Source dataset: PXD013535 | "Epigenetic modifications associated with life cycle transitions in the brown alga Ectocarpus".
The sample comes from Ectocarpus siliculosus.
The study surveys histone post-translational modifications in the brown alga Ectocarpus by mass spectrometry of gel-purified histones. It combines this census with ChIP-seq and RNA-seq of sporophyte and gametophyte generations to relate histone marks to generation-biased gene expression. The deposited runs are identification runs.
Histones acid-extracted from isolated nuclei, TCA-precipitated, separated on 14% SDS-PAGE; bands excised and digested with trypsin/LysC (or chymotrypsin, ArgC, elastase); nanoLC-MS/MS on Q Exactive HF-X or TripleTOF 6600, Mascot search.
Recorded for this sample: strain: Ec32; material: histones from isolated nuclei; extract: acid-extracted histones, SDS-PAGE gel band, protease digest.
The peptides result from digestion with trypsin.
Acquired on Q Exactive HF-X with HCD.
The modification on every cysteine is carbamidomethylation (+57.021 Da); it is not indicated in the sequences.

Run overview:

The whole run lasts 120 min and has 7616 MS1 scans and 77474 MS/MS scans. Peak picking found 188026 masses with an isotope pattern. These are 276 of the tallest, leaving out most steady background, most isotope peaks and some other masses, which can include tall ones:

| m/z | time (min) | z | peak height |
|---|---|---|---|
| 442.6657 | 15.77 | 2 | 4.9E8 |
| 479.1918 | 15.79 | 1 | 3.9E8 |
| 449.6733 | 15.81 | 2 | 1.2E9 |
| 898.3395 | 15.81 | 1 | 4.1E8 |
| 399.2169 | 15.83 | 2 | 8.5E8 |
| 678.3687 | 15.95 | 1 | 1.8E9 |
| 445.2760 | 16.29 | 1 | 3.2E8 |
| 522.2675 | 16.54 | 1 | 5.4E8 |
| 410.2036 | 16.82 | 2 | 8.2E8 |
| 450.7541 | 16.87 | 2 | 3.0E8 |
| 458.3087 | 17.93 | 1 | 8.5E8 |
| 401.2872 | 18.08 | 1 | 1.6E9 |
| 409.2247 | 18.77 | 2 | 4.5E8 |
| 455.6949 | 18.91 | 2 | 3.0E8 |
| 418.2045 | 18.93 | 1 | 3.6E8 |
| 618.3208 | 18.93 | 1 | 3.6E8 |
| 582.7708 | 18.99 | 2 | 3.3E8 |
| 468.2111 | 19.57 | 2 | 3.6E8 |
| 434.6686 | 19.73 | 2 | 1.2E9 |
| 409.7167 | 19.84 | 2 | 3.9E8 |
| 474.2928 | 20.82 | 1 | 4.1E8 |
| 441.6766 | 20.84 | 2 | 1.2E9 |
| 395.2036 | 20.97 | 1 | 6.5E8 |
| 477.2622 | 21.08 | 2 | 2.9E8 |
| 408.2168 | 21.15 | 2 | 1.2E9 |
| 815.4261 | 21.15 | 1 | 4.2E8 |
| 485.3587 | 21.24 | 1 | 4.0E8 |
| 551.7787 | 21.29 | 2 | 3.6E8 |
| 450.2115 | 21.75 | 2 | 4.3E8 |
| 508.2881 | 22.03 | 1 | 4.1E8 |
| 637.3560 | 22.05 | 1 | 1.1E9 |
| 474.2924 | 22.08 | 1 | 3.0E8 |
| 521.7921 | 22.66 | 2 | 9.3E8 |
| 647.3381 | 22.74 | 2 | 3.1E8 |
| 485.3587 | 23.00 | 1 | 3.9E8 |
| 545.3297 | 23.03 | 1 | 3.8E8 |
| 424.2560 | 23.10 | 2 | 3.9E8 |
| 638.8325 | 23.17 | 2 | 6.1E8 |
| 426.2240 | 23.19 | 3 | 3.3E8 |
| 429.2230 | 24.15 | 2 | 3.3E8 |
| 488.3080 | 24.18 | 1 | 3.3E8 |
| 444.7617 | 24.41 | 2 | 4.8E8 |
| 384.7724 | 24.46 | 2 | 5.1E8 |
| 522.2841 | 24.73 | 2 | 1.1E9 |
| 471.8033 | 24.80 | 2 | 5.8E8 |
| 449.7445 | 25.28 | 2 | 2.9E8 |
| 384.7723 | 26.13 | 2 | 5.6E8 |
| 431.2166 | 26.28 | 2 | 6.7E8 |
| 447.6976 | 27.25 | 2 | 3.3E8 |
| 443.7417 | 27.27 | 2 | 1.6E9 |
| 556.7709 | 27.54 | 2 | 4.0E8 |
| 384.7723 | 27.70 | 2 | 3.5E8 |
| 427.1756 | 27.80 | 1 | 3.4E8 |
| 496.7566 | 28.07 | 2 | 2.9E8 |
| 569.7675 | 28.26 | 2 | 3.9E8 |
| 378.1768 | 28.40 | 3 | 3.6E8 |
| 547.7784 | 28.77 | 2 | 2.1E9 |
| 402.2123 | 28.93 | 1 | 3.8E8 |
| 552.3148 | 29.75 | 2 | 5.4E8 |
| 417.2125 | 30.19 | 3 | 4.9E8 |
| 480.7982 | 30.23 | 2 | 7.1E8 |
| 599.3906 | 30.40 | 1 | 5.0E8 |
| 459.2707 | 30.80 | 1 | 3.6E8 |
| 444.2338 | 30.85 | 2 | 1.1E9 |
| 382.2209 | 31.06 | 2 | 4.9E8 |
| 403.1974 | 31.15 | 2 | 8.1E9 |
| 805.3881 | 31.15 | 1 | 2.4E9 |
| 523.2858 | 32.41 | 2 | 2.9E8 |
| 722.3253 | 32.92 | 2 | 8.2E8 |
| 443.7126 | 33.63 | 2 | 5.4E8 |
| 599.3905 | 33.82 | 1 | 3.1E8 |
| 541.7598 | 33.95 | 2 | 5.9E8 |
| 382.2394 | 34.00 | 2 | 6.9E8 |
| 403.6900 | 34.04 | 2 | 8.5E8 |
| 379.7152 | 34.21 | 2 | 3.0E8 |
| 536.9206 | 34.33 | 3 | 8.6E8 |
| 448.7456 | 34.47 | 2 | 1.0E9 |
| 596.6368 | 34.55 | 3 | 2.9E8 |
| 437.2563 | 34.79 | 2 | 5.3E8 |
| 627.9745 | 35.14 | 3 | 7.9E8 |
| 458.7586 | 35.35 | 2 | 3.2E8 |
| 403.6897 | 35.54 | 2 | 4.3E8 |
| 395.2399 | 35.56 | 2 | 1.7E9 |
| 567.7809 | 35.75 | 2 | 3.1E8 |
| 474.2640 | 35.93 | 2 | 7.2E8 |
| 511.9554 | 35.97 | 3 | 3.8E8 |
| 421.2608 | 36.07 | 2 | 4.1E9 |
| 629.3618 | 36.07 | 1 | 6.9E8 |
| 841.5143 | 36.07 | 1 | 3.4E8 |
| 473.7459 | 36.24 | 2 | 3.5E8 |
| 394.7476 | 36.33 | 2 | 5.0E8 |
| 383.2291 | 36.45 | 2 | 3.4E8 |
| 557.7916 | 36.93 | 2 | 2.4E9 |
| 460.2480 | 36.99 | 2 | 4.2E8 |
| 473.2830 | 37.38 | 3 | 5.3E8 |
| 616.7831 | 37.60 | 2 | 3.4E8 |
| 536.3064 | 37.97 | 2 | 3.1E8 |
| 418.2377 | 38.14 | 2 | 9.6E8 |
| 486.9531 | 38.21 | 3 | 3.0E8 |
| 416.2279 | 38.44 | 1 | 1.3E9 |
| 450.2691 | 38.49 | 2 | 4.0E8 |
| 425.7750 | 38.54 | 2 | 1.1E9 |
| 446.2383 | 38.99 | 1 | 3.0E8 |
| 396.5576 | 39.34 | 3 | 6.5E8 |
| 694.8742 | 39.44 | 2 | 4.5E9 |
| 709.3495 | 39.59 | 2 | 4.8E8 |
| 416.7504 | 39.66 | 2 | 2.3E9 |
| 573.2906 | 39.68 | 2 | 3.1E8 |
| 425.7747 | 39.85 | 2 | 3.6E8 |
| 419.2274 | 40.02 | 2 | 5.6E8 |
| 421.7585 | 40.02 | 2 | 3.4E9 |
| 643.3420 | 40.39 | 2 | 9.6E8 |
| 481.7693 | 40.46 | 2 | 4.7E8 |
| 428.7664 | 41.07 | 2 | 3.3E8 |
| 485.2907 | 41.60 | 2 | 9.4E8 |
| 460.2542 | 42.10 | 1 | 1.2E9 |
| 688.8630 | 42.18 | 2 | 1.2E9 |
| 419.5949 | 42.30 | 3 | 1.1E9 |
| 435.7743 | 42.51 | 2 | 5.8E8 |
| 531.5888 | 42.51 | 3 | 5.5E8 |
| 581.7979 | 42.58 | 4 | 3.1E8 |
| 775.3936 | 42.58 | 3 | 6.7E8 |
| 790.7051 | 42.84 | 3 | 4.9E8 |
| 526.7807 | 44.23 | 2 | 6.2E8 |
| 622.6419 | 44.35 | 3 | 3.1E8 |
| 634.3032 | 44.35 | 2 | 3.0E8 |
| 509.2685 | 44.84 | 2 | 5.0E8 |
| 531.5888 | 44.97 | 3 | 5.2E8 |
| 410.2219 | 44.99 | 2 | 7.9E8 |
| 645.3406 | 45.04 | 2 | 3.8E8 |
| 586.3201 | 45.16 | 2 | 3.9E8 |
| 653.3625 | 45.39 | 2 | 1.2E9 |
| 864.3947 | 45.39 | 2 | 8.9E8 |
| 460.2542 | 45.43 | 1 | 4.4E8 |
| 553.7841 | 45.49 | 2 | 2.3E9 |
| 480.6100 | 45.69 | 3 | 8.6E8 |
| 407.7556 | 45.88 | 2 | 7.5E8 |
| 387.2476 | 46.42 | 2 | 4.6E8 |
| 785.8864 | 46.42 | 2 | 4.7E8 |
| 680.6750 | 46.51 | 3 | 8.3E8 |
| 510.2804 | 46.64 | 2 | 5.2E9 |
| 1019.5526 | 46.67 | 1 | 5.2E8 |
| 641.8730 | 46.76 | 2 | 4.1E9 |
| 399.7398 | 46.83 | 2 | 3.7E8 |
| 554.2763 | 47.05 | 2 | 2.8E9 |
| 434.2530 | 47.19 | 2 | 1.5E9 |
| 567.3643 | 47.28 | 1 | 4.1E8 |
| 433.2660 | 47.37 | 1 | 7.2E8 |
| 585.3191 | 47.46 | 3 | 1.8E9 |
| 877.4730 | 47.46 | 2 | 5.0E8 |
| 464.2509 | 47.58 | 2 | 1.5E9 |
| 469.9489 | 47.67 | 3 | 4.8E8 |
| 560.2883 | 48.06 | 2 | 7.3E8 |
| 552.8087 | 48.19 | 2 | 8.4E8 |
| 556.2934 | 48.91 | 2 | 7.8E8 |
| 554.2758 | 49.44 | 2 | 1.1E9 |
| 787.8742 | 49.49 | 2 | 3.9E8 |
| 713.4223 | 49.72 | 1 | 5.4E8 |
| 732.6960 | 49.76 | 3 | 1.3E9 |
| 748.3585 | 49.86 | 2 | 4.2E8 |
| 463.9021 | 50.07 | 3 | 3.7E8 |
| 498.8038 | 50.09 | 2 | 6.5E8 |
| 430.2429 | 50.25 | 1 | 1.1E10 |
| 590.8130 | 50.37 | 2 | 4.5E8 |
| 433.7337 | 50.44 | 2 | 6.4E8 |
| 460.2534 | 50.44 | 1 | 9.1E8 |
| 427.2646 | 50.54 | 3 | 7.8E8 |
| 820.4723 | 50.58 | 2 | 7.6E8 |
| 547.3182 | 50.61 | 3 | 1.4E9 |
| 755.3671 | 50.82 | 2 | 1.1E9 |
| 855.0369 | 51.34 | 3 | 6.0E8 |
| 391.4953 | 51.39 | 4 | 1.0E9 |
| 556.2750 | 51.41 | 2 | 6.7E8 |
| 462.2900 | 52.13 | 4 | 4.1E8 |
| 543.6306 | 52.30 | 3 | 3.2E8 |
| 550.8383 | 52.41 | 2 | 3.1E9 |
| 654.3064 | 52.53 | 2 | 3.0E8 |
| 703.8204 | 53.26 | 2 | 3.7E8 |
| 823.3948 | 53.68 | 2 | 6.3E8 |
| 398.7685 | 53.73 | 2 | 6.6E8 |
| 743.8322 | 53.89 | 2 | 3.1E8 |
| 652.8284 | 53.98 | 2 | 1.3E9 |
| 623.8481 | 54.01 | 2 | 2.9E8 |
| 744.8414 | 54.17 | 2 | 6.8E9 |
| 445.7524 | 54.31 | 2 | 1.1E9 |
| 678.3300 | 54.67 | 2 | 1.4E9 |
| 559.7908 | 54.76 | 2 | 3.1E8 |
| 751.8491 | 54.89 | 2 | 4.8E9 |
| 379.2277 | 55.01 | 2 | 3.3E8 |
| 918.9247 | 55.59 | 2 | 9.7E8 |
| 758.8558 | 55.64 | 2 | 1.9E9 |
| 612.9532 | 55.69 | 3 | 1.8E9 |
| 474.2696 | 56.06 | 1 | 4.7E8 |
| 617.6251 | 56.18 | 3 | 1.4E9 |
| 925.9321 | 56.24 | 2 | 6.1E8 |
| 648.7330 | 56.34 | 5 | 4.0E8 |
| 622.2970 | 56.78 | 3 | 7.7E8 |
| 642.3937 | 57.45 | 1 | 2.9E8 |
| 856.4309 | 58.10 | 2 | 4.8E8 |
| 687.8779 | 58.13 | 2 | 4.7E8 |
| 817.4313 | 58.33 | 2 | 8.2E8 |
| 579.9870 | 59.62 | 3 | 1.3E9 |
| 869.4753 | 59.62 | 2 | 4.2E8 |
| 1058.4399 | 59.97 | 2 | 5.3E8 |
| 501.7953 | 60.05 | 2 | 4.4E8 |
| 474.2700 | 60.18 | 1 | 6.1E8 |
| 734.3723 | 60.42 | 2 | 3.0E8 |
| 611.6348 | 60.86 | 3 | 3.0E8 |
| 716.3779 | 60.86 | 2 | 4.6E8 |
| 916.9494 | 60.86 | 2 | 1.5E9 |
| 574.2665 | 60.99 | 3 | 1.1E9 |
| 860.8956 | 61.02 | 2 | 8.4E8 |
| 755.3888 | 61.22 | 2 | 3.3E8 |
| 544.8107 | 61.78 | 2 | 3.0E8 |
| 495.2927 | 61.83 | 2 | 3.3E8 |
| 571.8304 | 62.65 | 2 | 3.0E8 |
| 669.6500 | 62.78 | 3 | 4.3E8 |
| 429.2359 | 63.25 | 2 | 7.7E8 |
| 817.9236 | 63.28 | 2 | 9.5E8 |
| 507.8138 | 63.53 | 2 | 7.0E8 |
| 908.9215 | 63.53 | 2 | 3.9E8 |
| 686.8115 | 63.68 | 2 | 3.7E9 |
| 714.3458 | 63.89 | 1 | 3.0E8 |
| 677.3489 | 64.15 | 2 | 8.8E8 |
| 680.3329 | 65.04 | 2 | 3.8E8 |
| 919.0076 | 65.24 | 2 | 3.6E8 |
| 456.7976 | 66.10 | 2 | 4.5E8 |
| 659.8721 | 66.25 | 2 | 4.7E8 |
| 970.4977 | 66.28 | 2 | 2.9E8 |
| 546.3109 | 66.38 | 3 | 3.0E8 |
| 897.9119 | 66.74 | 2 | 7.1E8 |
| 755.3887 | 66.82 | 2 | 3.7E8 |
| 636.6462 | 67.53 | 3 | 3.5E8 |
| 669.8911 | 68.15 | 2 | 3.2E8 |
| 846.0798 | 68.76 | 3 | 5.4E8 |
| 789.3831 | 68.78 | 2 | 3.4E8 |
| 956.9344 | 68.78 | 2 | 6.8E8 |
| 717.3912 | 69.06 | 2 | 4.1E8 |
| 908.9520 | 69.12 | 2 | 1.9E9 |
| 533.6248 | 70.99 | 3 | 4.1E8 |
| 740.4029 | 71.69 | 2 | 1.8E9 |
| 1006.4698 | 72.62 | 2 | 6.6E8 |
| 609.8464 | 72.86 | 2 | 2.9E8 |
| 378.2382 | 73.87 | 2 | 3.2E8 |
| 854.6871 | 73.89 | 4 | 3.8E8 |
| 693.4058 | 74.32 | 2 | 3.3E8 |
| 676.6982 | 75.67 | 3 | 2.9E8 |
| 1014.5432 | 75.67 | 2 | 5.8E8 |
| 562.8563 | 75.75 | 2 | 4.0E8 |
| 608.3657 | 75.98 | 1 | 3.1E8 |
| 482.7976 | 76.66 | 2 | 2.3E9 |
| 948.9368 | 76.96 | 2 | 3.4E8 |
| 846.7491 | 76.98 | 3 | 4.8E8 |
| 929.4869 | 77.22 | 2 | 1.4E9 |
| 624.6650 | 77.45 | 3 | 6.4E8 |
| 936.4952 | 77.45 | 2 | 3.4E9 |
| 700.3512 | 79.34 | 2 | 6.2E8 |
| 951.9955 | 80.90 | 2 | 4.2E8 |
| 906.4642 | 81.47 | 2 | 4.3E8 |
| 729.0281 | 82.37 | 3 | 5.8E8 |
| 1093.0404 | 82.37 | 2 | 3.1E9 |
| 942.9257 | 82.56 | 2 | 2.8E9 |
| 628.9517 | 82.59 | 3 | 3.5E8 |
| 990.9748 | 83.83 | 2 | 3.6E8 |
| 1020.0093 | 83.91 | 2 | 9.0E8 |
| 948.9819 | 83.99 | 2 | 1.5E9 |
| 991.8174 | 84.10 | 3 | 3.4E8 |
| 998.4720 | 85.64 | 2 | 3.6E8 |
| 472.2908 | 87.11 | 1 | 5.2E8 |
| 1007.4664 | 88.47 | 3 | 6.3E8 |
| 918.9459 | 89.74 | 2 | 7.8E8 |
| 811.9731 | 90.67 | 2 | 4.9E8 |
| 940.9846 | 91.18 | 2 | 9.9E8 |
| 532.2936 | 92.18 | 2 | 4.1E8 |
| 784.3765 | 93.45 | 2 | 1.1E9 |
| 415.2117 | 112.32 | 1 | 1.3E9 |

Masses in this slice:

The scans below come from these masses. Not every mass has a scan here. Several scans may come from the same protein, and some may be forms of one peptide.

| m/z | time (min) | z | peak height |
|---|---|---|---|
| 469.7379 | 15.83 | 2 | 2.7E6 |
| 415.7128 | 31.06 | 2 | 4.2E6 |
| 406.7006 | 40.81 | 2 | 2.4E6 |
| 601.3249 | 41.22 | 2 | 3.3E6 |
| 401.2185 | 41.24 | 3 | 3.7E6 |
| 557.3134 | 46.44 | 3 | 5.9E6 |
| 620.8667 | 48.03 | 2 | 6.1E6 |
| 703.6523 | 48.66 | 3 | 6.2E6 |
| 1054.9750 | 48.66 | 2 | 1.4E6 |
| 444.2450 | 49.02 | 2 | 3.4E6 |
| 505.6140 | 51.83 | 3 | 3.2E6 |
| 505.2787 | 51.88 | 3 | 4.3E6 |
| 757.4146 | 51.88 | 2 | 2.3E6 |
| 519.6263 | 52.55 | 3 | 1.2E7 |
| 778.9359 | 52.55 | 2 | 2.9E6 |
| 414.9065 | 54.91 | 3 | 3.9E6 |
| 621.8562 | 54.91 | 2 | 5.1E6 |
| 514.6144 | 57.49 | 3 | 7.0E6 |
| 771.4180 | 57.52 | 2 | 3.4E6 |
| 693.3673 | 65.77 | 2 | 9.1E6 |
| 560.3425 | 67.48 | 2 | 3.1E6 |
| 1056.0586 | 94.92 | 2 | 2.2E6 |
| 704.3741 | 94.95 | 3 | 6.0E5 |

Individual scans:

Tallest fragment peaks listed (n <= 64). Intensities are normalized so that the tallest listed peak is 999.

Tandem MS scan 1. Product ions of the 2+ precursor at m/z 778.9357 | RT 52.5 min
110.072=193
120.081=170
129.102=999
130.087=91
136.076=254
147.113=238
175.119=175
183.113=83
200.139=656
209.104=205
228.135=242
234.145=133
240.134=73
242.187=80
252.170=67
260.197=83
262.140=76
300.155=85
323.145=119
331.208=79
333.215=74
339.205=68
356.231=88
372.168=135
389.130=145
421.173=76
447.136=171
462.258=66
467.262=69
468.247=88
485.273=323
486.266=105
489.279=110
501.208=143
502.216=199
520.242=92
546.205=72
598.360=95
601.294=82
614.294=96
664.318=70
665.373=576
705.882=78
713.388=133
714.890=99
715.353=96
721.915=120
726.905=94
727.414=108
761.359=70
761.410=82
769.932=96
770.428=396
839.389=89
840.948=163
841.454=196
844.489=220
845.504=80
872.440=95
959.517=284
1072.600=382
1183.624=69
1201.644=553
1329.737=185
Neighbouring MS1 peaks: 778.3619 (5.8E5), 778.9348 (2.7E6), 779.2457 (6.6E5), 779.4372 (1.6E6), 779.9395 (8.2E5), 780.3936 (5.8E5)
Annotated peaks:
mz,ion
147.113,y1
489.279,y4
844.489,y7
959.517,y8
1072.600,y9
1201.644,y10
1329.737,y11
665.373,y11^2+
721.915,y12^2+
228.135,b2
356.231,b3
485.273,b4
598.360,b5
713.388,b6
705.882,b12^2+
129.102,y1-H2O
130.087,y1-NH3
1183.624,y10-H2O
339.205,b3-NH3
467.262,b4-H2O
468.247,b4-NH3
200.139,a2
769.932,p-H2O^2+
770.428,p-NH3^2+
242.187,LK internal
Candidate: NLKEIDELIRGEK, probability 0.99
Source protein: Uncharacterized protein (Esi_0189_0025, D7FPF1)

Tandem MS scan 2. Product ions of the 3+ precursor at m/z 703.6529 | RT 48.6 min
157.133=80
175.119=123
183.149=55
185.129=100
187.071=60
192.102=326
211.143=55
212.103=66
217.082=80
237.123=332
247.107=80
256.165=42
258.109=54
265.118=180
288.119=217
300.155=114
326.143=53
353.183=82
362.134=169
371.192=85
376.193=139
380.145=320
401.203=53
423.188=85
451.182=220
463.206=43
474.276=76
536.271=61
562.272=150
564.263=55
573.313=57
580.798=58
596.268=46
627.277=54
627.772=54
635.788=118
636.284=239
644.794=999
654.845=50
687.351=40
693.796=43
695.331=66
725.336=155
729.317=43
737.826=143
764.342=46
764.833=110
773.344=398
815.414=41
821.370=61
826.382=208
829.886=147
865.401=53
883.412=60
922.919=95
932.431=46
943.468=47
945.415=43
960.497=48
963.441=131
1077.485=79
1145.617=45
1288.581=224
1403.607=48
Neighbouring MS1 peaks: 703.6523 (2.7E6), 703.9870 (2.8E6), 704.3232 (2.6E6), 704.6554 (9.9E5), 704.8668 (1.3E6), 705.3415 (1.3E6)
Annotated peaks:
mz,ion
175.119,y1
376.193,y3
562.272,y4
725.336,y5
826.382,y6
963.441,y7
1077.485,y8
596.268,y9^2+
1288.581,y10
644.794,y10^2+
1403.607,y11
737.826,y12^2+
773.344,y13^2+
829.886,y14^2+
865.401,y15^2+
922.919,y16^2+
265.118,b2
380.145,b3
451.182,b4
564.263,b5
821.370,b8
635.788,y10-H2O^2+
636.284,y10-NH3^2+
693.796,y11-NH3^2+
729.317,y12-NH3^2+
764.342,y13-H2O^2+
764.833,y13-NH3^2+
247.107,b2-H2O
362.134,b3-H2O
237.123,a2
423.188,a4
536.271,a5
157.133,AI-CO internal
185.129,AI internal
187.071,DA internal
212.103,PN internal
217.082,TD internal
256.165,AIA internal
258.109,AAD internal
288.119,TDA internal
300.155,DAI internal
326.143,PNN internal
371.192,DAIA internal
401.203,TDAI internal
463.206,PNNH internal
Candidate: YTDAIAADPNNHTYWSNR, probability 0.99
Source protein: Uncharacterized protein (Esi_0189_0025, D7FPF1)

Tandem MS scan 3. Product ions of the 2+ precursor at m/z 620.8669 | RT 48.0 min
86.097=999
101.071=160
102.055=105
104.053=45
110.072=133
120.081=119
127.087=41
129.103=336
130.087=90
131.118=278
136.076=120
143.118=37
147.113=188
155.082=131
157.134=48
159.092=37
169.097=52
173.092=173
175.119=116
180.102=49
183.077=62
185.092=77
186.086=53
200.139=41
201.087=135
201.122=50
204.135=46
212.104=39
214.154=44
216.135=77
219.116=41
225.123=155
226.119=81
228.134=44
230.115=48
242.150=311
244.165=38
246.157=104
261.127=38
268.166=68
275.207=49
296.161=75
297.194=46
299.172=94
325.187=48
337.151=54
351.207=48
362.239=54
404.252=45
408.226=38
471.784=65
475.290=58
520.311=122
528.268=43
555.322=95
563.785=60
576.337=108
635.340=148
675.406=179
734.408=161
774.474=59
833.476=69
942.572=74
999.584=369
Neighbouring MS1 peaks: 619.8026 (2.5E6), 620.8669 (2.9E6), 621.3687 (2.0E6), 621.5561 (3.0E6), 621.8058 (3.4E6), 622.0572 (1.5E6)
Annotated peaks:
mz,ion
147.113,y1
404.252,y4
475.290,y5
576.337,y6
675.406,y7
774.474,y8
942.572,y10
471.784,y10^2+
999.584,y11
242.150,b2
299.172,b3
129.103,y1-H2O
130.087,y1-NH3
555.322,y12-H2O^2+
225.123,b2-NH3
214.154,a2
127.087,GP-CO internal
155.082,GP internal
169.097,PA internal
173.092,TA internal
186.086,QG internal
201.122,VT internal
212.104,TAG-H2O internal
226.119,GPA internal
230.115,TAG internal
268.166,PAV internal
325.187,GPAV internal
86.097,imm. L/I
101.071,imm. Q
Candidate: IQGPAVVTAGSIK, probability 0.99
Source protein: DNA-directed RNA polymerase (rpoA, A0A6G6D7A1)
Likely co-fragmented peptide: EALM[Oxidation]TTVHAMTATQM[Oxidation]VVDGTSKK, 4+, precursor 621.31. Ions: b2 201.087, y2 275.207, y3 362.239, y5 520.311, y6 635.340, y7 734.408, y8 833.476

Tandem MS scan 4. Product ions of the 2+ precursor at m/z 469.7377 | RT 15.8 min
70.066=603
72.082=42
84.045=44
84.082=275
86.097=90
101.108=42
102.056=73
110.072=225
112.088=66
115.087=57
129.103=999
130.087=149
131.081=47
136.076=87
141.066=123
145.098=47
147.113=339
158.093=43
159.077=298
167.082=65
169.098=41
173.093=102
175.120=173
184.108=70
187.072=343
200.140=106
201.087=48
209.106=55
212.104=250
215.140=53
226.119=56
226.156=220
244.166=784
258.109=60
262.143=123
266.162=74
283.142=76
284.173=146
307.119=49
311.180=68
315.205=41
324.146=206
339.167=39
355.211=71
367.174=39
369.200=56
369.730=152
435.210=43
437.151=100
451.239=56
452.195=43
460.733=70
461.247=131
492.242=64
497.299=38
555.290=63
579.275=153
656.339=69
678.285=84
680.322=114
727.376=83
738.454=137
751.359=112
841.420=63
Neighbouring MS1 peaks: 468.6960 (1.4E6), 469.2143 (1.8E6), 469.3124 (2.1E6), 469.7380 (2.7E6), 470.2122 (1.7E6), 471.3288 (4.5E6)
Annotated peaks:
mz,ion
147.113,y1
284.173,y2
355.211,y3
555.290,y5
656.339,y6
727.376,y7
841.420,y8
212.104,b2
283.142,b3
129.103,y1-H2O
130.087,y1-NH3
266.162,y2-H2O
184.108,a2
460.733,p-H2O^2+
70.066,imm. P
84.045,imm. E-H2O
84.082,imm. K-NH3
101.108,imm. K
102.056,imm. E
110.072,imm. H
Candidate: PNATAEAHK, probability 0.99
Source protein: Uncharacterized protein (Esi_0189_0025, D7FPF1)
Likely co-fragmented peptide: GEATSTESR, 2+, precursor 469.21. Ions: y1 175.120, b2 187.072, b3 258.109, y4 492.242, y5 579.275, y6 680.322, y7 751.359

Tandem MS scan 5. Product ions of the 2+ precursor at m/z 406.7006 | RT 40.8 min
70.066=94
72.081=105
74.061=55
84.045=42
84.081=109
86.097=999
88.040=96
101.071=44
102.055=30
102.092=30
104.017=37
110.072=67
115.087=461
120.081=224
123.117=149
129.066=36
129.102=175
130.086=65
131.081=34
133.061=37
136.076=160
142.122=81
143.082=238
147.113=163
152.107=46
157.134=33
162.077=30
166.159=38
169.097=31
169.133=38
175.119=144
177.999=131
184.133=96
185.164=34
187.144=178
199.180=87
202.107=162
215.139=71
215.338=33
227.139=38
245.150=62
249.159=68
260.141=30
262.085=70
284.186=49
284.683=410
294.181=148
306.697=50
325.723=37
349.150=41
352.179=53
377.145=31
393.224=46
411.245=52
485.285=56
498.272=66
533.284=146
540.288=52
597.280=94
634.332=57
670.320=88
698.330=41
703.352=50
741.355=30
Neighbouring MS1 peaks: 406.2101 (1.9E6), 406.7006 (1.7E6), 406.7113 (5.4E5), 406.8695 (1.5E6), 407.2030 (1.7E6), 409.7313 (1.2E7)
Annotated peaks:
mz,ion
147.113,y1
294.181,y2
498.272,y4
670.320,y6
741.355,y7
143.082,b2
129.102,y1-H2O
130.086,y1-NH3
115.087,a2
377.145,GN[Deamidated]GF internal
84.081,imm. K-NH3
120.081,imm. F
Candidate: AAGN[Deamidated]GFFK, probability 0.98
Source protein: Uncharacterized protein (Esi_0189_0025, D7FPF1)

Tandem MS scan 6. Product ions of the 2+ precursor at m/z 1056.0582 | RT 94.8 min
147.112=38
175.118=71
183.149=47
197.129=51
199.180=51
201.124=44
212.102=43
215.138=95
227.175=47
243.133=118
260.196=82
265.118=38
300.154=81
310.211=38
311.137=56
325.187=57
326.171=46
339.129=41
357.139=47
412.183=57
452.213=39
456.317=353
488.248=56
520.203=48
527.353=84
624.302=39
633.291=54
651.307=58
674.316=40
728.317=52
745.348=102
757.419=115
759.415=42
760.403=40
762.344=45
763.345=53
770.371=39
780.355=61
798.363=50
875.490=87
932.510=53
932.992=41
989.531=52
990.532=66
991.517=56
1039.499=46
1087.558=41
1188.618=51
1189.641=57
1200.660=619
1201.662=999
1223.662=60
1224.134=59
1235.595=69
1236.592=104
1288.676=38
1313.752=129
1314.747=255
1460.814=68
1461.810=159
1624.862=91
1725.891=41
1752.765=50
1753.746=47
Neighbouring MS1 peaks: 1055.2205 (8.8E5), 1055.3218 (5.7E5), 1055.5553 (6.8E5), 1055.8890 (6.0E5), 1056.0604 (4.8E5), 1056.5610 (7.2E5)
Annotated peaks:
mz,ion
147.112,y1
260.196,y2
456.317,y4
527.353,y5
875.490,y8
990.532,y9
1200.660,y11
1313.752,y12
1460.814,y13
243.133,b2
300.154,b3
651.307,b6
798.363,b7
633.291,b6-H2O
780.355,b7-H2O
215.138,a2
770.371,a7
310.211,PVL internal
326.171,PID internal
412.183,TYF internal
674.316,PIDSNF internal
Candidate: LEGSTYFLPIDSNFAPVLK, probability 0.99
Source protein: DNA-directed RNA polymerase (rpoA, A0A6G6D7A1)

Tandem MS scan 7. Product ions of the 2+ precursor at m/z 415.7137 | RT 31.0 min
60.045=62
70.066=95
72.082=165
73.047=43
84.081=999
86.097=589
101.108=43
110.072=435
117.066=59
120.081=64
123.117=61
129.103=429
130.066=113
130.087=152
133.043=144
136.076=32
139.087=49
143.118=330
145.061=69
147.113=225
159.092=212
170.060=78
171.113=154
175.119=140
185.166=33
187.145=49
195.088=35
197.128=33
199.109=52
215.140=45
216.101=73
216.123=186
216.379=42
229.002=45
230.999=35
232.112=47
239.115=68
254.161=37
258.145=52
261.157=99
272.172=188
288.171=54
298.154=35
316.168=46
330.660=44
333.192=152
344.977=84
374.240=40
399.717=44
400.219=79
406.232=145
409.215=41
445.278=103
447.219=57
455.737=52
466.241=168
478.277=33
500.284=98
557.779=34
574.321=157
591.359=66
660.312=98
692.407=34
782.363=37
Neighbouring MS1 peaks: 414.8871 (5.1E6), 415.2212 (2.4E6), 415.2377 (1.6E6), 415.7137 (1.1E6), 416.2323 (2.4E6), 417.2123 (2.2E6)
Annotated peaks:
mz,ion
175.119,y1
272.172,y2
500.284,y4
660.312,y5
330.660,y5^2+
171.113,b2
254.161,y2-H2O
143.118,a2
70.066,imm. P
72.082,imm. V
86.097,imm. L/I
133.043,imm. C(cam)
Candidate: GLCVEPR, probability 0.40
Source protein: Uncharacterized protein (Esi_0189_0025, D7FPF1), if the peptide is right
Likely co-fragmented peptide: SGLEALNK, 2+, precursor 416.23. Ions: b2 145.061, y1 147.113, b3 258.145, y2 261.157, y3 374.240, y4 445.278, y5 574.321

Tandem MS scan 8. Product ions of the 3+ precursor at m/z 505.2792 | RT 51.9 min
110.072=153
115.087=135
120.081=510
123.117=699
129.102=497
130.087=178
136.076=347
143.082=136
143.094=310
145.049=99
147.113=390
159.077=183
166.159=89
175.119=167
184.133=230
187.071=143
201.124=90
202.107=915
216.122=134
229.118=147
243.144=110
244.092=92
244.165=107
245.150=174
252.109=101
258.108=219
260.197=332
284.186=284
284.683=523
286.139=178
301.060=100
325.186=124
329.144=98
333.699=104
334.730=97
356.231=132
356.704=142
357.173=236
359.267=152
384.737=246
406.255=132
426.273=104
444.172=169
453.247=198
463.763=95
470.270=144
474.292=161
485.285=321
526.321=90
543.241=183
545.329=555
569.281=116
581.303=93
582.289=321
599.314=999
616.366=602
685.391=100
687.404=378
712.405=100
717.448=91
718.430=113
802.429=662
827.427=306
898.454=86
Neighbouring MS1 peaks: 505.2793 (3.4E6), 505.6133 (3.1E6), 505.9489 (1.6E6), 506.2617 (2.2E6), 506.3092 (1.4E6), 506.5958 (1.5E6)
Annotated peaks:
mz,ion
147.113,y1
260.197,y2
359.267,y3
474.292,y4
545.329,y5
616.366,y6
687.404,y7
802.429,y8
243.144,b2
356.231,b3
470.270,b4
599.314,b5
712.405,b6
356.704,b6^2+
827.427,b7
898.454,b8
129.102,y1-H2O
130.087,y1-NH3
453.247,b4-NH3
581.303,b5-H2O
582.289,b5-NH3
569.281,b11-H2O^2+
115.087,AA-CO internal
143.082,AA internal
159.077,DA-CO internal
187.071,DA internal
201.124,LD-CO internal
229.118,LD internal
244.092,NE internal
258.108,DAA internal
286.139,ADV internal
329.144,DAAA internal
Candidate: KNLNELDAAADVIK, probability 0.99
Source protein: Uncharacterized protein (Esi_0189_0025, D7FPF1)

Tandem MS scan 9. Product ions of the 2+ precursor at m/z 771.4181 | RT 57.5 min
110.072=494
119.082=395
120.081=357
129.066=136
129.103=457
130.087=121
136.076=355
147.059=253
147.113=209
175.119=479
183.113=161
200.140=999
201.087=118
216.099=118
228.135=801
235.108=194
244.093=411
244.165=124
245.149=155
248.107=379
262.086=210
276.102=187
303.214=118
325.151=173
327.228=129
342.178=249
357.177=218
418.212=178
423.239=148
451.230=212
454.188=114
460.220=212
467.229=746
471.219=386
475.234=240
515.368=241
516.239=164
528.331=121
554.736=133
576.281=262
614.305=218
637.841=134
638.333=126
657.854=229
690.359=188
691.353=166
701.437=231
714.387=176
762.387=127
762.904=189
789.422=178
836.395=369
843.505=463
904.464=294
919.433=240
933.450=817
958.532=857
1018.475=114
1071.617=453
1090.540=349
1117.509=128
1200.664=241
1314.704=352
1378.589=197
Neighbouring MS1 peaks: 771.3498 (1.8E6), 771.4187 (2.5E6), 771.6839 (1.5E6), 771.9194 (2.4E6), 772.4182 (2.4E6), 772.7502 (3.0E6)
Annotated peaks:
mz,ion
175.119,y1
303.214,y2
515.368,y4
701.437,y6
843.505,y8
958.532,y9
1071.617,y10
1200.664,y11
1314.704,y12
657.854,y12^2+
228.135,b2
342.178,b3
471.219,b4
325.151,b3-NH3
200.140,a2
762.904,p-NH3^2+
357.177,LNE internal
Candidate: NLNELDAAADVIKR, probability 0.99
Source protein: Uncharacterized protein (Esi_0189_0025, D7FPF1)

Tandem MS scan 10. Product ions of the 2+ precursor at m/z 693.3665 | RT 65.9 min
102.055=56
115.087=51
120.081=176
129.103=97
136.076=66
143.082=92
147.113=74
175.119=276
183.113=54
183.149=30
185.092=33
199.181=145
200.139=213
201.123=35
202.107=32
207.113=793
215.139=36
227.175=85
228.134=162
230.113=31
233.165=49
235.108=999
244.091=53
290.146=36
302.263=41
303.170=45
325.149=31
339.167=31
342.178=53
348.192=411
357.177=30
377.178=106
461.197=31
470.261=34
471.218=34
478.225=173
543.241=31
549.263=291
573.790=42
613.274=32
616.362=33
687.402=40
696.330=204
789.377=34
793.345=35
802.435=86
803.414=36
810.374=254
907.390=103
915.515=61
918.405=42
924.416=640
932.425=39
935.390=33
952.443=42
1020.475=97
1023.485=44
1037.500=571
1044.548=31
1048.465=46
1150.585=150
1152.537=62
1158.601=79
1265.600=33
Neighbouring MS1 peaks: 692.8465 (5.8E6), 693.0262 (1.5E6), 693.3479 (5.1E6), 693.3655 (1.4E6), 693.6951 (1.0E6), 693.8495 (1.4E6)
Relative to scan 8, the neutral mass is about 128.10 Da lighter. The peaks in common include that scan's y1, y6, y7 and y8. Shifted by that mass: that scan's b3 to 228.134 (b2 here), b4 to 342.178 (b3 here), b5 to 471.218 (b4 here).
Annotated peaks:
mz,ion
147.113,y1
616.362,y6
687.402,y7
802.435,y8
915.515,y9
1044.548,y10
1158.601,y11
228.134,b2
342.178,b3
471.218,b4
129.103,y1-H2O
325.149,b3-NH3
200.139,a2
102.055,imm. E
Candidate: NLNELDAAADVIK, probability 0.90
Source protein: Uncharacterized protein (Esi_0189_0025, D7FPF1)
Likely co-fragmented peptide: SFILNNFATSDR, 2+, precursor 692.85. Ions: y1 175.119, b2 235.108, y2 290.146, b3 348.192, y3 377.178, y4 478.225, y5 549.263, y6 696.330, y7 810.374, y8 924.416, y9 1037.500, y10 1150.585

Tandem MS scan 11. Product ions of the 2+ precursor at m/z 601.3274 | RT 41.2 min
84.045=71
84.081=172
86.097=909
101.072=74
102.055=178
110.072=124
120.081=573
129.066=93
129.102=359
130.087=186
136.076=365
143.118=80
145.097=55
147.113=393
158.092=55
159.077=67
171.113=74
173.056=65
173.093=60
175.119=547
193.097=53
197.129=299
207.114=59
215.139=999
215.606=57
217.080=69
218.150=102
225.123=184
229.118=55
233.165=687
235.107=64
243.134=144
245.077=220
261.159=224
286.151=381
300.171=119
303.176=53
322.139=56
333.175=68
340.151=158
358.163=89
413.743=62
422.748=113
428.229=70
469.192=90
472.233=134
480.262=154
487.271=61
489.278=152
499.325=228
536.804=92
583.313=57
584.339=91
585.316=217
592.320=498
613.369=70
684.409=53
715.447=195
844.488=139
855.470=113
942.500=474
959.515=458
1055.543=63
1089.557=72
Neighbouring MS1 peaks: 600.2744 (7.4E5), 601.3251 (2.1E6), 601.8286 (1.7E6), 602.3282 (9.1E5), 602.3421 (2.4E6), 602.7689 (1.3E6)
Relative to scan 1, this peptide measures about 355.22 Da lighter. Recurring here: that scan's y1, y4, y7 and y8. Moved by the same mass: scan 1's b6 to 358.163 (b3 here).
Annotated peaks:
mz,ion
147.113,y1
333.175,y3
489.278,y4
715.447,y6
844.488,y7
422.748,y7^2+
959.515,y8
480.262,y8^2+
536.804,y9^2+
243.134,b2
358.163,b3
1055.543,b9
129.102,y1-H2O
130.087,y1-NH3
413.743,y7-H2O^2+
225.123,b2-H2O
340.151,b3-H2O
469.192,b4-H2O
102.055,a1
215.139,a2
592.320,p-H2O^2+
217.080,DE-CO internal
229.118,ID internal
245.077,DE internal
84.045,imm. E-H2O
84.081,imm. K-NH3
86.097,imm. L/I
Candidate: EIDELIRGEK, probability 0.99
Source protein: Uncharacterized protein (Esi_0189_0025, D7FPF1)
Likely co-fragmented peptide: IFSGNANPALAK, 2+, precursor 601.83. Ions: y2 218.150, b2 261.159, y5 499.325, y6 613.369, y7 684.409, y9 855.470, y10 942.500

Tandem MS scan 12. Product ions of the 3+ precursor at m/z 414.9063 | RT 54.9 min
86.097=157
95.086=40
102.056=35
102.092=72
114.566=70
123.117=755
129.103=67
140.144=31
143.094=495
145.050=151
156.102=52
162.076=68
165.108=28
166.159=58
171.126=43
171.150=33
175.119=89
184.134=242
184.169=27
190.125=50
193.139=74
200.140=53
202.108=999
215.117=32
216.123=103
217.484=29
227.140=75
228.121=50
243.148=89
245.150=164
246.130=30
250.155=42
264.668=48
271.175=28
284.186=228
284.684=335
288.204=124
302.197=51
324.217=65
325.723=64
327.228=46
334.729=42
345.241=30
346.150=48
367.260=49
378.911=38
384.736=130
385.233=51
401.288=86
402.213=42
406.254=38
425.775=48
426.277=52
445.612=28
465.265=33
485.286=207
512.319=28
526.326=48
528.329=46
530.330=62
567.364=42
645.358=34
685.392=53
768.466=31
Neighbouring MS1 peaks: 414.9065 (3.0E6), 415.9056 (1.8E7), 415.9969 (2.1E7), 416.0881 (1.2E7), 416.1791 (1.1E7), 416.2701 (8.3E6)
Relative to scan 1, this peptide measures about 314.16 Da lighter. Shifted by that mass: that scan's y4 to 175.119 (y1 here), y7 to 530.330 (y4 here), y8 to 645.358 (y5 here).
Annotated peaks:
mz,ion
175.119,y1
288.204,y2
401.288,y3
530.330,y4
645.358,y5
271.175,y2-NH3
512.319,y4-H2O
200.140,a2
86.097,imm. L/I
102.056,imm. E
Candidate: NLKEIDELIR, probability 0.90
Source protein: Uncharacterized protein (Esi_0189_0025, D7FPF1)

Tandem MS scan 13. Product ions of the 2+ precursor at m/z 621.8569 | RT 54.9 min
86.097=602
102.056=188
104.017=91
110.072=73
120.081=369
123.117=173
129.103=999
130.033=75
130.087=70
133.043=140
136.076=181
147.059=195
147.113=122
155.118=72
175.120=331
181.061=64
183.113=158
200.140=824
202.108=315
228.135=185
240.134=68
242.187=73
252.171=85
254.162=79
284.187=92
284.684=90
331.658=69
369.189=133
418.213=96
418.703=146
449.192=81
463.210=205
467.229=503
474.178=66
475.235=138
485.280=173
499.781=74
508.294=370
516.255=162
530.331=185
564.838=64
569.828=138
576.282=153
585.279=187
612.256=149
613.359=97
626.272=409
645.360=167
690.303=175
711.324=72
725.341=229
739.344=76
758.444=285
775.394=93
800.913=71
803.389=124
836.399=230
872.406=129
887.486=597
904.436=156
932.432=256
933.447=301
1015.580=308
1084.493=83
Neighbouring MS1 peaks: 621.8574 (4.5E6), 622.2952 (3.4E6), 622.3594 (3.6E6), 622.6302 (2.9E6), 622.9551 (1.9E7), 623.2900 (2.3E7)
The same neutral mass as scan 12, at another charge and at about the same time. The peaks in common include that scan's y1, y4 and y5.
Annotated peaks:
mz,ion
175.120,y1
530.331,y4
645.360,y5
758.444,y6
887.486,y7
1015.580,y8
508.294,y8^2+
564.838,y9^2+
228.135,b2
499.781,y8-NH3^2+
200.140,a2
86.097,imm. L/I
102.056,imm. E
Candidate: NLKEIDELIR, probability 0.99
Source protein: Uncharacterized protein (Esi_0189_0025, D7FPF1)

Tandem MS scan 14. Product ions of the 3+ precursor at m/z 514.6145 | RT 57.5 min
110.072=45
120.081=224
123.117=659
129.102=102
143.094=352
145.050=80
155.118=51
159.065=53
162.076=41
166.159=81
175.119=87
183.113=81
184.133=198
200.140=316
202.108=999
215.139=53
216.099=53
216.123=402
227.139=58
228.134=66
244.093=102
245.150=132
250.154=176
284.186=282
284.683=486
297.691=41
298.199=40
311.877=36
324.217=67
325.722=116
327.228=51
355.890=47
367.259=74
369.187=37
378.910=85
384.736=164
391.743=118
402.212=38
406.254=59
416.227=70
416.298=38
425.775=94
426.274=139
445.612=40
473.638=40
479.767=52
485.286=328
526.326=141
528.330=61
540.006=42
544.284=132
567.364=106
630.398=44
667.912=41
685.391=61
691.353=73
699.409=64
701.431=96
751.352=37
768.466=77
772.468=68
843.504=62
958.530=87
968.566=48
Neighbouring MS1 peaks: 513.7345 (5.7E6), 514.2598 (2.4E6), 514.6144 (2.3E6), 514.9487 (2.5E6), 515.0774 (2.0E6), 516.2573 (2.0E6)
Same neutral mass as scan 9, at another charge and at about the same time. Shared peaks include that scan's b2, y1, y6, y8 and y9.
Annotated peaks:
mz,ion
175.119,y1
416.298,y3
630.398,y5
701.431,y6
772.468,y7
843.504,y8
958.530,y9
479.767,y9^2+
228.134,b2
200.140,a2
Candidate: NLNELDAAADVIKR, probability 0.90
Source protein: Uncharacterized protein (Esi_0189_0025, D7FPF1)

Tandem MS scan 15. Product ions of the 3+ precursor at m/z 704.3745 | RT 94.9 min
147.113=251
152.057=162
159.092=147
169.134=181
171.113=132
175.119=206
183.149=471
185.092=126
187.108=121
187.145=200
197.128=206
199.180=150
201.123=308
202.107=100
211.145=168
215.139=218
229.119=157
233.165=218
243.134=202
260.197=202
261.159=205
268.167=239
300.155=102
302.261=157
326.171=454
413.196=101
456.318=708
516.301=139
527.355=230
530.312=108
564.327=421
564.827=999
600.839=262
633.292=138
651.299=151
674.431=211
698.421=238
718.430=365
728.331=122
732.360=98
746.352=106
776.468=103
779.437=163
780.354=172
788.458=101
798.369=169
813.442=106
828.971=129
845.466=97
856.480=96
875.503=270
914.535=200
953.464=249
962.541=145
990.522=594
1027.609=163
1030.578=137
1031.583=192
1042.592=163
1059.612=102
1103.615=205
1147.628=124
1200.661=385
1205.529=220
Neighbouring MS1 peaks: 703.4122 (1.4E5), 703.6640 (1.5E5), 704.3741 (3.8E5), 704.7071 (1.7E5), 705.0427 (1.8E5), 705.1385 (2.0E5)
The same neutral mass as scan 6, in a different charge state and at about the same time. The peaks in common include that scan's b7, y1, y2, y4, y5, y8, y9 and y11.
Annotated peaks:
mz,ion
147.113,y1
260.197,y2
456.318,y4
527.355,y5
674.431,y6
788.458,y7
875.503,y8
990.522,y9
1103.615,y10
1200.661,y11
600.839,y11^2+
243.134,b2
300.155,b3
651.299,b6
798.369,b7
633.292,b6-H2O
780.354,b7-H2O
215.139,a2
268.167,APV internal
326.171,PID internal
Candidate: LEGSTYFLPIDSNFAPVLK, probability 0.99
Source protein: DNA-directed RNA polymerase (rpoA, A0A6G6D7A1)

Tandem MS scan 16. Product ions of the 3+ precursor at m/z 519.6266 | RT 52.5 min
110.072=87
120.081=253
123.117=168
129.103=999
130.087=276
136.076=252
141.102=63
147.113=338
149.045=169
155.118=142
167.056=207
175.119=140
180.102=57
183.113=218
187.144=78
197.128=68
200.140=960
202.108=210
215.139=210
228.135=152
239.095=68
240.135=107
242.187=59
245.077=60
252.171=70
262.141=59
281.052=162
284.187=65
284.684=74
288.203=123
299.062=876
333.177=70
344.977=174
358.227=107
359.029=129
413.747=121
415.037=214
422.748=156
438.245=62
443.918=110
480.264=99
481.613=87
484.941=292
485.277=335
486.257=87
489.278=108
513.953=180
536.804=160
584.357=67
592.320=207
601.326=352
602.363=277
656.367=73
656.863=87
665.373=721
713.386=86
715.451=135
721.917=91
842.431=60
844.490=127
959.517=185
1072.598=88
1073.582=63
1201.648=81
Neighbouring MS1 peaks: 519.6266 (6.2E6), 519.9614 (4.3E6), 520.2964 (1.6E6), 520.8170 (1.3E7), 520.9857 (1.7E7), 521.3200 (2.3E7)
The same neutral mass as scan 1, in a different charge state and at about the same time. Recurring here: that scan's y1, y4, y7, y8, y9, y10, y11^2+ and y12^2+.
Annotated peaks:
mz,ion
147.113,y1
333.177,y3
489.278,y4
602.363,y5
715.451,y6
358.227,y6^2+
844.490,y7
422.748,y7^2+
959.517,y8
480.264,y8^2+
1072.598,y9
536.804,y9^2+
1201.648,y10
601.326,y10^2+
665.373,y11^2+
443.918,y11^3+
721.917,y12^2+
481.613,y12^3+
228.135,b2
485.277,b4
713.386,b6
842.431,b7
129.103,y1-H2O
130.087,y1-NH3
584.357,y5-H2O
413.747,y7-H2O^2+
592.320,y10-H2O^2+
656.367,y11-H2O^2+
656.863,y11-NH3^2+
200.140,a2
513.953,p-NH3^3+
242.187,LK internal
245.077,DE internal
486.257,KEID internal
Candidate: NLKEIDELIRGEK, probability 0.99
Source protein: Uncharacterized protein (Esi_0189_0025, D7FPF1)

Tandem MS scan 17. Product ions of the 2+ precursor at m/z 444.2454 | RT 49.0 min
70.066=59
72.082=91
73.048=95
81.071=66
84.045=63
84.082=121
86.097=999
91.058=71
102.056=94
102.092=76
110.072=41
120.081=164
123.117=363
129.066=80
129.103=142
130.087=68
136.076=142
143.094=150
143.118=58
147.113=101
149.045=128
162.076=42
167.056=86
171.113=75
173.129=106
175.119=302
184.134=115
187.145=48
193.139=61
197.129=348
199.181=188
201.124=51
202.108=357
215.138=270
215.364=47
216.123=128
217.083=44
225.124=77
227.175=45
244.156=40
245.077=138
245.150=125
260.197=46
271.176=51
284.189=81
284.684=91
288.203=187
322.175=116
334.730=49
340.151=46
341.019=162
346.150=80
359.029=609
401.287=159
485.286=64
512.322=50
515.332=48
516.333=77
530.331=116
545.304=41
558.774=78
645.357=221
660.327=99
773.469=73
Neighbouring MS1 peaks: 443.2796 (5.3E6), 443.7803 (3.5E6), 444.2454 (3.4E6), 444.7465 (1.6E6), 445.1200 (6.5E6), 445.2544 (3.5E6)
Compared with scan 11, this peptide measures about 314.16 Da lighter. Shifted by that mass: scan 11's y4 to 175.119 (y1 here), y6 to 401.287 (y3 here), y7 to 530.331 (y4 here), y8 to 645.357 (y5 here).
Annotated peaks:
mz,ion
175.119,y1
288.203,y2
401.287,y3
530.331,y4
645.357,y5
271.176,y2-NH3
512.322,y4-H2O
225.124,b2-H2O
340.151,b3-H2O
102.056,a1
215.138,a2
84.045,imm. E-H2O
86.097,imm. L/I
Candidate: EIDELIR, probability 0.98
Source protein: Uncharacterized protein (Esi_0189_0025, D7FPF1)

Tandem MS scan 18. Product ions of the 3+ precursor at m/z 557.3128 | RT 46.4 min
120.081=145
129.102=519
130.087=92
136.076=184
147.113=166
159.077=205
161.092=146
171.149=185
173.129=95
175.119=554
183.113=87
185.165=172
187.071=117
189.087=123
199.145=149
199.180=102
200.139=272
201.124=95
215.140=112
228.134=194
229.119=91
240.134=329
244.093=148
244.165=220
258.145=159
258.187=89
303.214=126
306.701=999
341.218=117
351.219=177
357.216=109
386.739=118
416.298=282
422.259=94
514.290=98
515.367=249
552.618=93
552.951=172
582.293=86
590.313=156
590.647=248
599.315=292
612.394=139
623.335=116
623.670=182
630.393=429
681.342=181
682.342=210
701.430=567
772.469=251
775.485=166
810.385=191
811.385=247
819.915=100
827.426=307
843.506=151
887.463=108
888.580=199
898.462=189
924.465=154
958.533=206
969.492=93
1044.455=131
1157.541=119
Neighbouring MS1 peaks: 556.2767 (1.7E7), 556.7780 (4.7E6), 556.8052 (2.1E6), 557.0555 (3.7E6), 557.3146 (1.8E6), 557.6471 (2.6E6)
Against scan 14, this peptide measures about 128.09 Da heavier. Shared peaks include scan 14's y1, y3, y5, y6, y7, y8 and y9.
Annotated peaks:
mz,ion
175.119,y1
303.214,y2
416.298,y3
515.367,y4
258.187,y4^2+
630.393,y5
701.430,y6
351.219,y6^2+
772.469,y7
386.739,y7^2+
843.506,y8
422.259,y8^2+
958.533,y9
599.315,b5
827.426,b7
898.462,b8
969.492,b9
200.139,y3-NH3^2+
582.293,b5-NH3
159.077,DA-CO internal
187.071,DA internal
201.124,LD-CO internal
228.134,NL internal
229.119,LD internal
244.093,NE internal
Candidate: KNLNELDAAADVIKR, probability 0.99
Source protein: Uncharacterized protein (Esi_0189_0025, D7FPF1)

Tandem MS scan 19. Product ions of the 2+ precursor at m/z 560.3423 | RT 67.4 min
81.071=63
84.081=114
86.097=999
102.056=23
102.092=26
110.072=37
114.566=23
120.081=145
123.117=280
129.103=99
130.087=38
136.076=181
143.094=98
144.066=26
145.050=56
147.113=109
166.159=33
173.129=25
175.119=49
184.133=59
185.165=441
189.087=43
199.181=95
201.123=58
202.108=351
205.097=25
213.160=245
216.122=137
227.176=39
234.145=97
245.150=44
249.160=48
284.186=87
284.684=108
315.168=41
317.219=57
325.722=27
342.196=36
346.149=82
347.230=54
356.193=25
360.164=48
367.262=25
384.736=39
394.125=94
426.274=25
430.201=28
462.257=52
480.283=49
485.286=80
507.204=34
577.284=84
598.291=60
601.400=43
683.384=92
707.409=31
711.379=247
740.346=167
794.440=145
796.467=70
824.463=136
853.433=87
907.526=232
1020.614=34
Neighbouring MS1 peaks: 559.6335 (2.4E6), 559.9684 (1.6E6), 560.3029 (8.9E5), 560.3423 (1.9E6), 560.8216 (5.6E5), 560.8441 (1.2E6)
Annotated peaks:
mz,ion
147.113,y1
317.219,y3
480.283,y4
707.409,y6
794.440,y7
907.526,y8
1020.614,y9
213.160,b2
129.103,y1-H2O
130.087,y1-NH3
185.165,a2
315.168,LSN internal
84.081,imm. K-NH3
86.097,imm. L/I
136.076,imm. Y
Candidate: VLLSNLYGLK, probability 0.99
Source protein: DNA-directed RNA polymerase (rpoA, A0A6G6D7A1)

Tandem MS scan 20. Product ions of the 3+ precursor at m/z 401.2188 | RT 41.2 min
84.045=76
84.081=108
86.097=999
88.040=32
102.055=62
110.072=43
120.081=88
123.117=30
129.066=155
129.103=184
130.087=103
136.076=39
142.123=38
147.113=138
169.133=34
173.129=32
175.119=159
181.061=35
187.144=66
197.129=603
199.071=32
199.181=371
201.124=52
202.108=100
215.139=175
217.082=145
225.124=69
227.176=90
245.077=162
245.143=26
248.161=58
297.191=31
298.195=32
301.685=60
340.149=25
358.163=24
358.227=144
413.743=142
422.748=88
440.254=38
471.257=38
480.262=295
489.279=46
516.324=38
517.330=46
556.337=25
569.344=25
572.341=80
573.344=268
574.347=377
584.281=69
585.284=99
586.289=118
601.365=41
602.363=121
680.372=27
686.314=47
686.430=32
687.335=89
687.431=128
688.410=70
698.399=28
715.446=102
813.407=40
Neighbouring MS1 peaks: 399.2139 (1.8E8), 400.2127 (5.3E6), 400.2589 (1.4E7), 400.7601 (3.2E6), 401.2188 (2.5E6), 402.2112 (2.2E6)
The same neutral mass as scan 11, at another charge and at about the same time. Shared peaks include that scan's b3, y1, y4, y6, y7^2+ and y8^2+.
Annotated peaks:
mz,ion
147.113,y1
489.279,y4
245.143,y4^2+
602.363,y5
301.685,y5^2+
715.446,y6
358.227,y6^2+
422.748,y7^2+
480.262,y8^2+
358.163,b3
129.103,y1-H2O
130.087,y1-NH3
413.743,y7-H2O^2+
471.257,y8-H2O^2+
225.124,b2-H2O
340.149,b3-H2O
102.055,a1
215.139,a2
84.045,imm. E-H2O
84.081,imm. K-NH3
86.097,imm. L/I
88.040,imm. D
Candidate: EIDELIRGEK, probability 0.99
Source protein: Uncharacterized protein (Esi_0189_0025, D7FPF1)

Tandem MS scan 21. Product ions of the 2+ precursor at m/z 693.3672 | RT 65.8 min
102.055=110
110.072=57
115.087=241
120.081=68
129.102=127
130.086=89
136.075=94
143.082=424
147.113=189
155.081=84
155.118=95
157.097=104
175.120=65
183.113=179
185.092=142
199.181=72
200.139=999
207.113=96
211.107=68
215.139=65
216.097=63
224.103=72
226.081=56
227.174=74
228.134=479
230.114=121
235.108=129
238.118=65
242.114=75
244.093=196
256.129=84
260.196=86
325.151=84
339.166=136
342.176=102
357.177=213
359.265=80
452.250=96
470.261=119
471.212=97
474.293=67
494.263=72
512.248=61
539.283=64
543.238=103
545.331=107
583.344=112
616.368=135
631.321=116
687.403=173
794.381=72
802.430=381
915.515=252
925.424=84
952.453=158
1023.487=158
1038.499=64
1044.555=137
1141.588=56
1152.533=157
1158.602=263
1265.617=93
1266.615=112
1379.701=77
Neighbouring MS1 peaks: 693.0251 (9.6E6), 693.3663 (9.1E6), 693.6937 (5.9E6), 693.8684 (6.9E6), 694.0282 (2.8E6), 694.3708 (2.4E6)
Same precursor as scan 10 and at about the same time. Shared peaks include scan 10's b3, y1, y6, y7, y8, y9, y10 and y11.
Annotated peaks:
mz,ion
147.113,y1
260.196,y2
359.265,y3
474.293,y4
545.331,y5
616.368,y6
687.403,y7
802.430,y8
915.515,y9
1044.555,y10
1158.602,y11
228.134,b2
342.176,b3
129.102,y1-H2O
130.086,y1-NH3
211.107,b2-NH3
325.151,b3-NH3
200.139,a2
115.087,AA-CO internal
143.082,AA internal
216.097,NE-CO internal
226.081,NE-H2O internal
244.093,NE internal
339.166,LNE-H2O internal
357.177,LNE internal
470.261,LNEL internal
102.055,imm. E
Candidate: NLNELDAAADVIK, probability 0.99
Source protein: Uncharacterized protein (Esi_0189_0025, D7FPF1)

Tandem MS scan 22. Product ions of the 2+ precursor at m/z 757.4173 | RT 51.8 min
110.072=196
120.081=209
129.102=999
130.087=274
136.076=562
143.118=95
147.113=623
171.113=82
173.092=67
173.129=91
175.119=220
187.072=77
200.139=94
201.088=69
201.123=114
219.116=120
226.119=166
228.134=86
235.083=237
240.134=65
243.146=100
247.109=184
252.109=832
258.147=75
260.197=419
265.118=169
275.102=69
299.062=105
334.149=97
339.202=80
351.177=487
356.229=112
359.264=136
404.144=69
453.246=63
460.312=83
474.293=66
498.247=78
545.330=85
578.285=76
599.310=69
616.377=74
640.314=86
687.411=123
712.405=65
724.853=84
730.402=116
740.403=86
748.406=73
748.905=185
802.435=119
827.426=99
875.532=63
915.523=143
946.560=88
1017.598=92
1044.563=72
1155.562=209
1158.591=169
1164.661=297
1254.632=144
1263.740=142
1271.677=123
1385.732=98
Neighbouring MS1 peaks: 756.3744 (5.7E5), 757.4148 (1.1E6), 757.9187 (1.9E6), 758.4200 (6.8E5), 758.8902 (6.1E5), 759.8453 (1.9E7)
Same neutral mass as scan 8, at another charge and at about the same time. Shared peaks include that scan's y1, y2, y3, y4, y5, y6, y7 and y8.
Annotated peaks:
mz,ion
147.113,y1
260.197,y2
359.264,y3
474.293,y4
545.330,y5
616.377,y6
687.411,y7
802.435,y8
915.523,y9
1044.563,y10
1158.591,y11
1271.677,y12
1385.732,y13
243.146,b2
356.229,b3
599.310,b5
712.405,b6
827.426,b7
1155.562,b11
578.285,b11^2+
1254.632,b12
129.102,y1-H2O
130.087,y1-NH3
226.119,b2-NH3
339.202,b3-NH3
453.246,b4-NH3
748.406,p-H2O^2+
748.905,p-NH3^2+
Candidate: KNLNELDAAADVIK, probability 0.99
Source protein: Uncharacterized protein (Esi_0189_0025, D7FPF1)

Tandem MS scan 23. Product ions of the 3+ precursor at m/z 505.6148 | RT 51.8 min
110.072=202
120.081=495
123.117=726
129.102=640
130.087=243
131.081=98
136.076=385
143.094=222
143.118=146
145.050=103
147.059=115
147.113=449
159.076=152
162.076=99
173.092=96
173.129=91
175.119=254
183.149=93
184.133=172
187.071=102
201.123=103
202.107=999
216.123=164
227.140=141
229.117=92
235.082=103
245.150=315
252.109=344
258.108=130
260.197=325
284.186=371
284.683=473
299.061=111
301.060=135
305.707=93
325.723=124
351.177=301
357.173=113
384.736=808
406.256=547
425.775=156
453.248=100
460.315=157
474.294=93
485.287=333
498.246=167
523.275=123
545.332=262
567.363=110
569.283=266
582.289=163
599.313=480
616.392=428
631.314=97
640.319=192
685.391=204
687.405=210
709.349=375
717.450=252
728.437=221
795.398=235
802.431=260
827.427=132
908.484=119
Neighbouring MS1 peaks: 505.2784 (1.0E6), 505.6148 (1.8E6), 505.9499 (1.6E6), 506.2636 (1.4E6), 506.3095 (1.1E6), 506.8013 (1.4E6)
Annotated peaks:
mz,ion
147.113,y1
260.197,y2
474.294,y4
545.332,y5
687.405,y7
802.431,y8
599.313,b5
827.427,b7
129.102,y1-H2O
130.087,y1-NH3
453.248,b4-NH3
582.289,b5-NH3
569.283,b11-H2O^2+
Candidate: KNLNELDAAADVIK at M+1, probability 0.99
Source protein: Uncharacterized protein (Esi_0189_0025, D7FPF1)

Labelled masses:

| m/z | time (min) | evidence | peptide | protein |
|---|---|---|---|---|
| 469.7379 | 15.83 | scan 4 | PNATAEAHK | Uncharacterized protein (D7FPF1) |
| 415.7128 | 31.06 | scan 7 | GLCVEPR (only a guess) | Uncharacterized protein (D7FPF1), if the peptide is right |
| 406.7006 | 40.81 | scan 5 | AAGN[Deamidated]GFFK | Uncharacterized protein (D7FPF1) |
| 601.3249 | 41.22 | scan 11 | EIDELIRGEK | Uncharacterized protein (D7FPF1) |
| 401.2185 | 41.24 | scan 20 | EIDELIRGEK | Uncharacterized protein (D7FPF1) |
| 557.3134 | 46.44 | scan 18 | KNLNELDAAADVIKR | Uncharacterized protein (D7FPF1) |
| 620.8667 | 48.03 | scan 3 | IQGPAVVTAGSIK | rpoA |
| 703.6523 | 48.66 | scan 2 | YTDAIAADPNNHTYWSNR | Uncharacterized protein (D7FPF1) |
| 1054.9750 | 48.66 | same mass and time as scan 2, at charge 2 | YTDAIAADPNNHTYWSNR | Uncharacterized protein (D7FPF1) |
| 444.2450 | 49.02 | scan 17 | EIDELIR | Uncharacterized protein (D7FPF1) |
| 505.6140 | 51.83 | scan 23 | KNLNELDAAADVIK at M+1 | Uncharacterized protein (D7FPF1) |
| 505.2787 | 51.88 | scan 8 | KNLNELDAAADVIK | Uncharacterized protein (D7FPF1) |
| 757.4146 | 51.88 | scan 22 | KNLNELDAAADVIK | Uncharacterized protein (D7FPF1) |
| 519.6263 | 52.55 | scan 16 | NLKEIDELIRGEK | Uncharacterized protein (D7FPF1) |
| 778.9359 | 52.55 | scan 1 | NLKEIDELIRGEK | Uncharacterized protein (D7FPF1) |
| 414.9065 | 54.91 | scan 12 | NLKEIDELIR | Uncharacterized protein (D7FPF1) |
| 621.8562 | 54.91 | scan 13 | NLKEIDELIR | Uncharacterized protein (D7FPF1) |
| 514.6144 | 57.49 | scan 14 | NLNELDAAADVIKR | Uncharacterized protein (D7FPF1) |
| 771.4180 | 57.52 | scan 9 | NLNELDAAADVIKR | Uncharacterized protein (D7FPF1) |
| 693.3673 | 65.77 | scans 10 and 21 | NLNELDAAADVIK | Uncharacterized protein (D7FPF1) |
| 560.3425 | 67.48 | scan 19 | VLLSNLYGLK | rpoA |
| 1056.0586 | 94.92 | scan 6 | LEGSTYFLPIDSNFAPVLK | rpoA |
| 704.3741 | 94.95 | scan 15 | LEGSTYFLPIDSNFAPVLK | rpoA |

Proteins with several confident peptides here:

- Scans 1, 2, 4, 5, 8, 9, 10, 11, 12, 13, 14, 16, 17, 18, 20, 21, 22 and 23: 11 peptides of Uncharacterized protein (Esi_0189_0025, D7FPF1). These scans cover residues 2-18, 29-46, 85-99 and 113-125 of its 312 residues. Scan 7 may belong here too.
- Scans 3, 6, 15 and 19: 3 peptides of DNA-directed RNA polymerase (rpoA, A0A6G6D7A1). These scans cover residues 44-53, 105-117 and 160-178 of its 362 residues.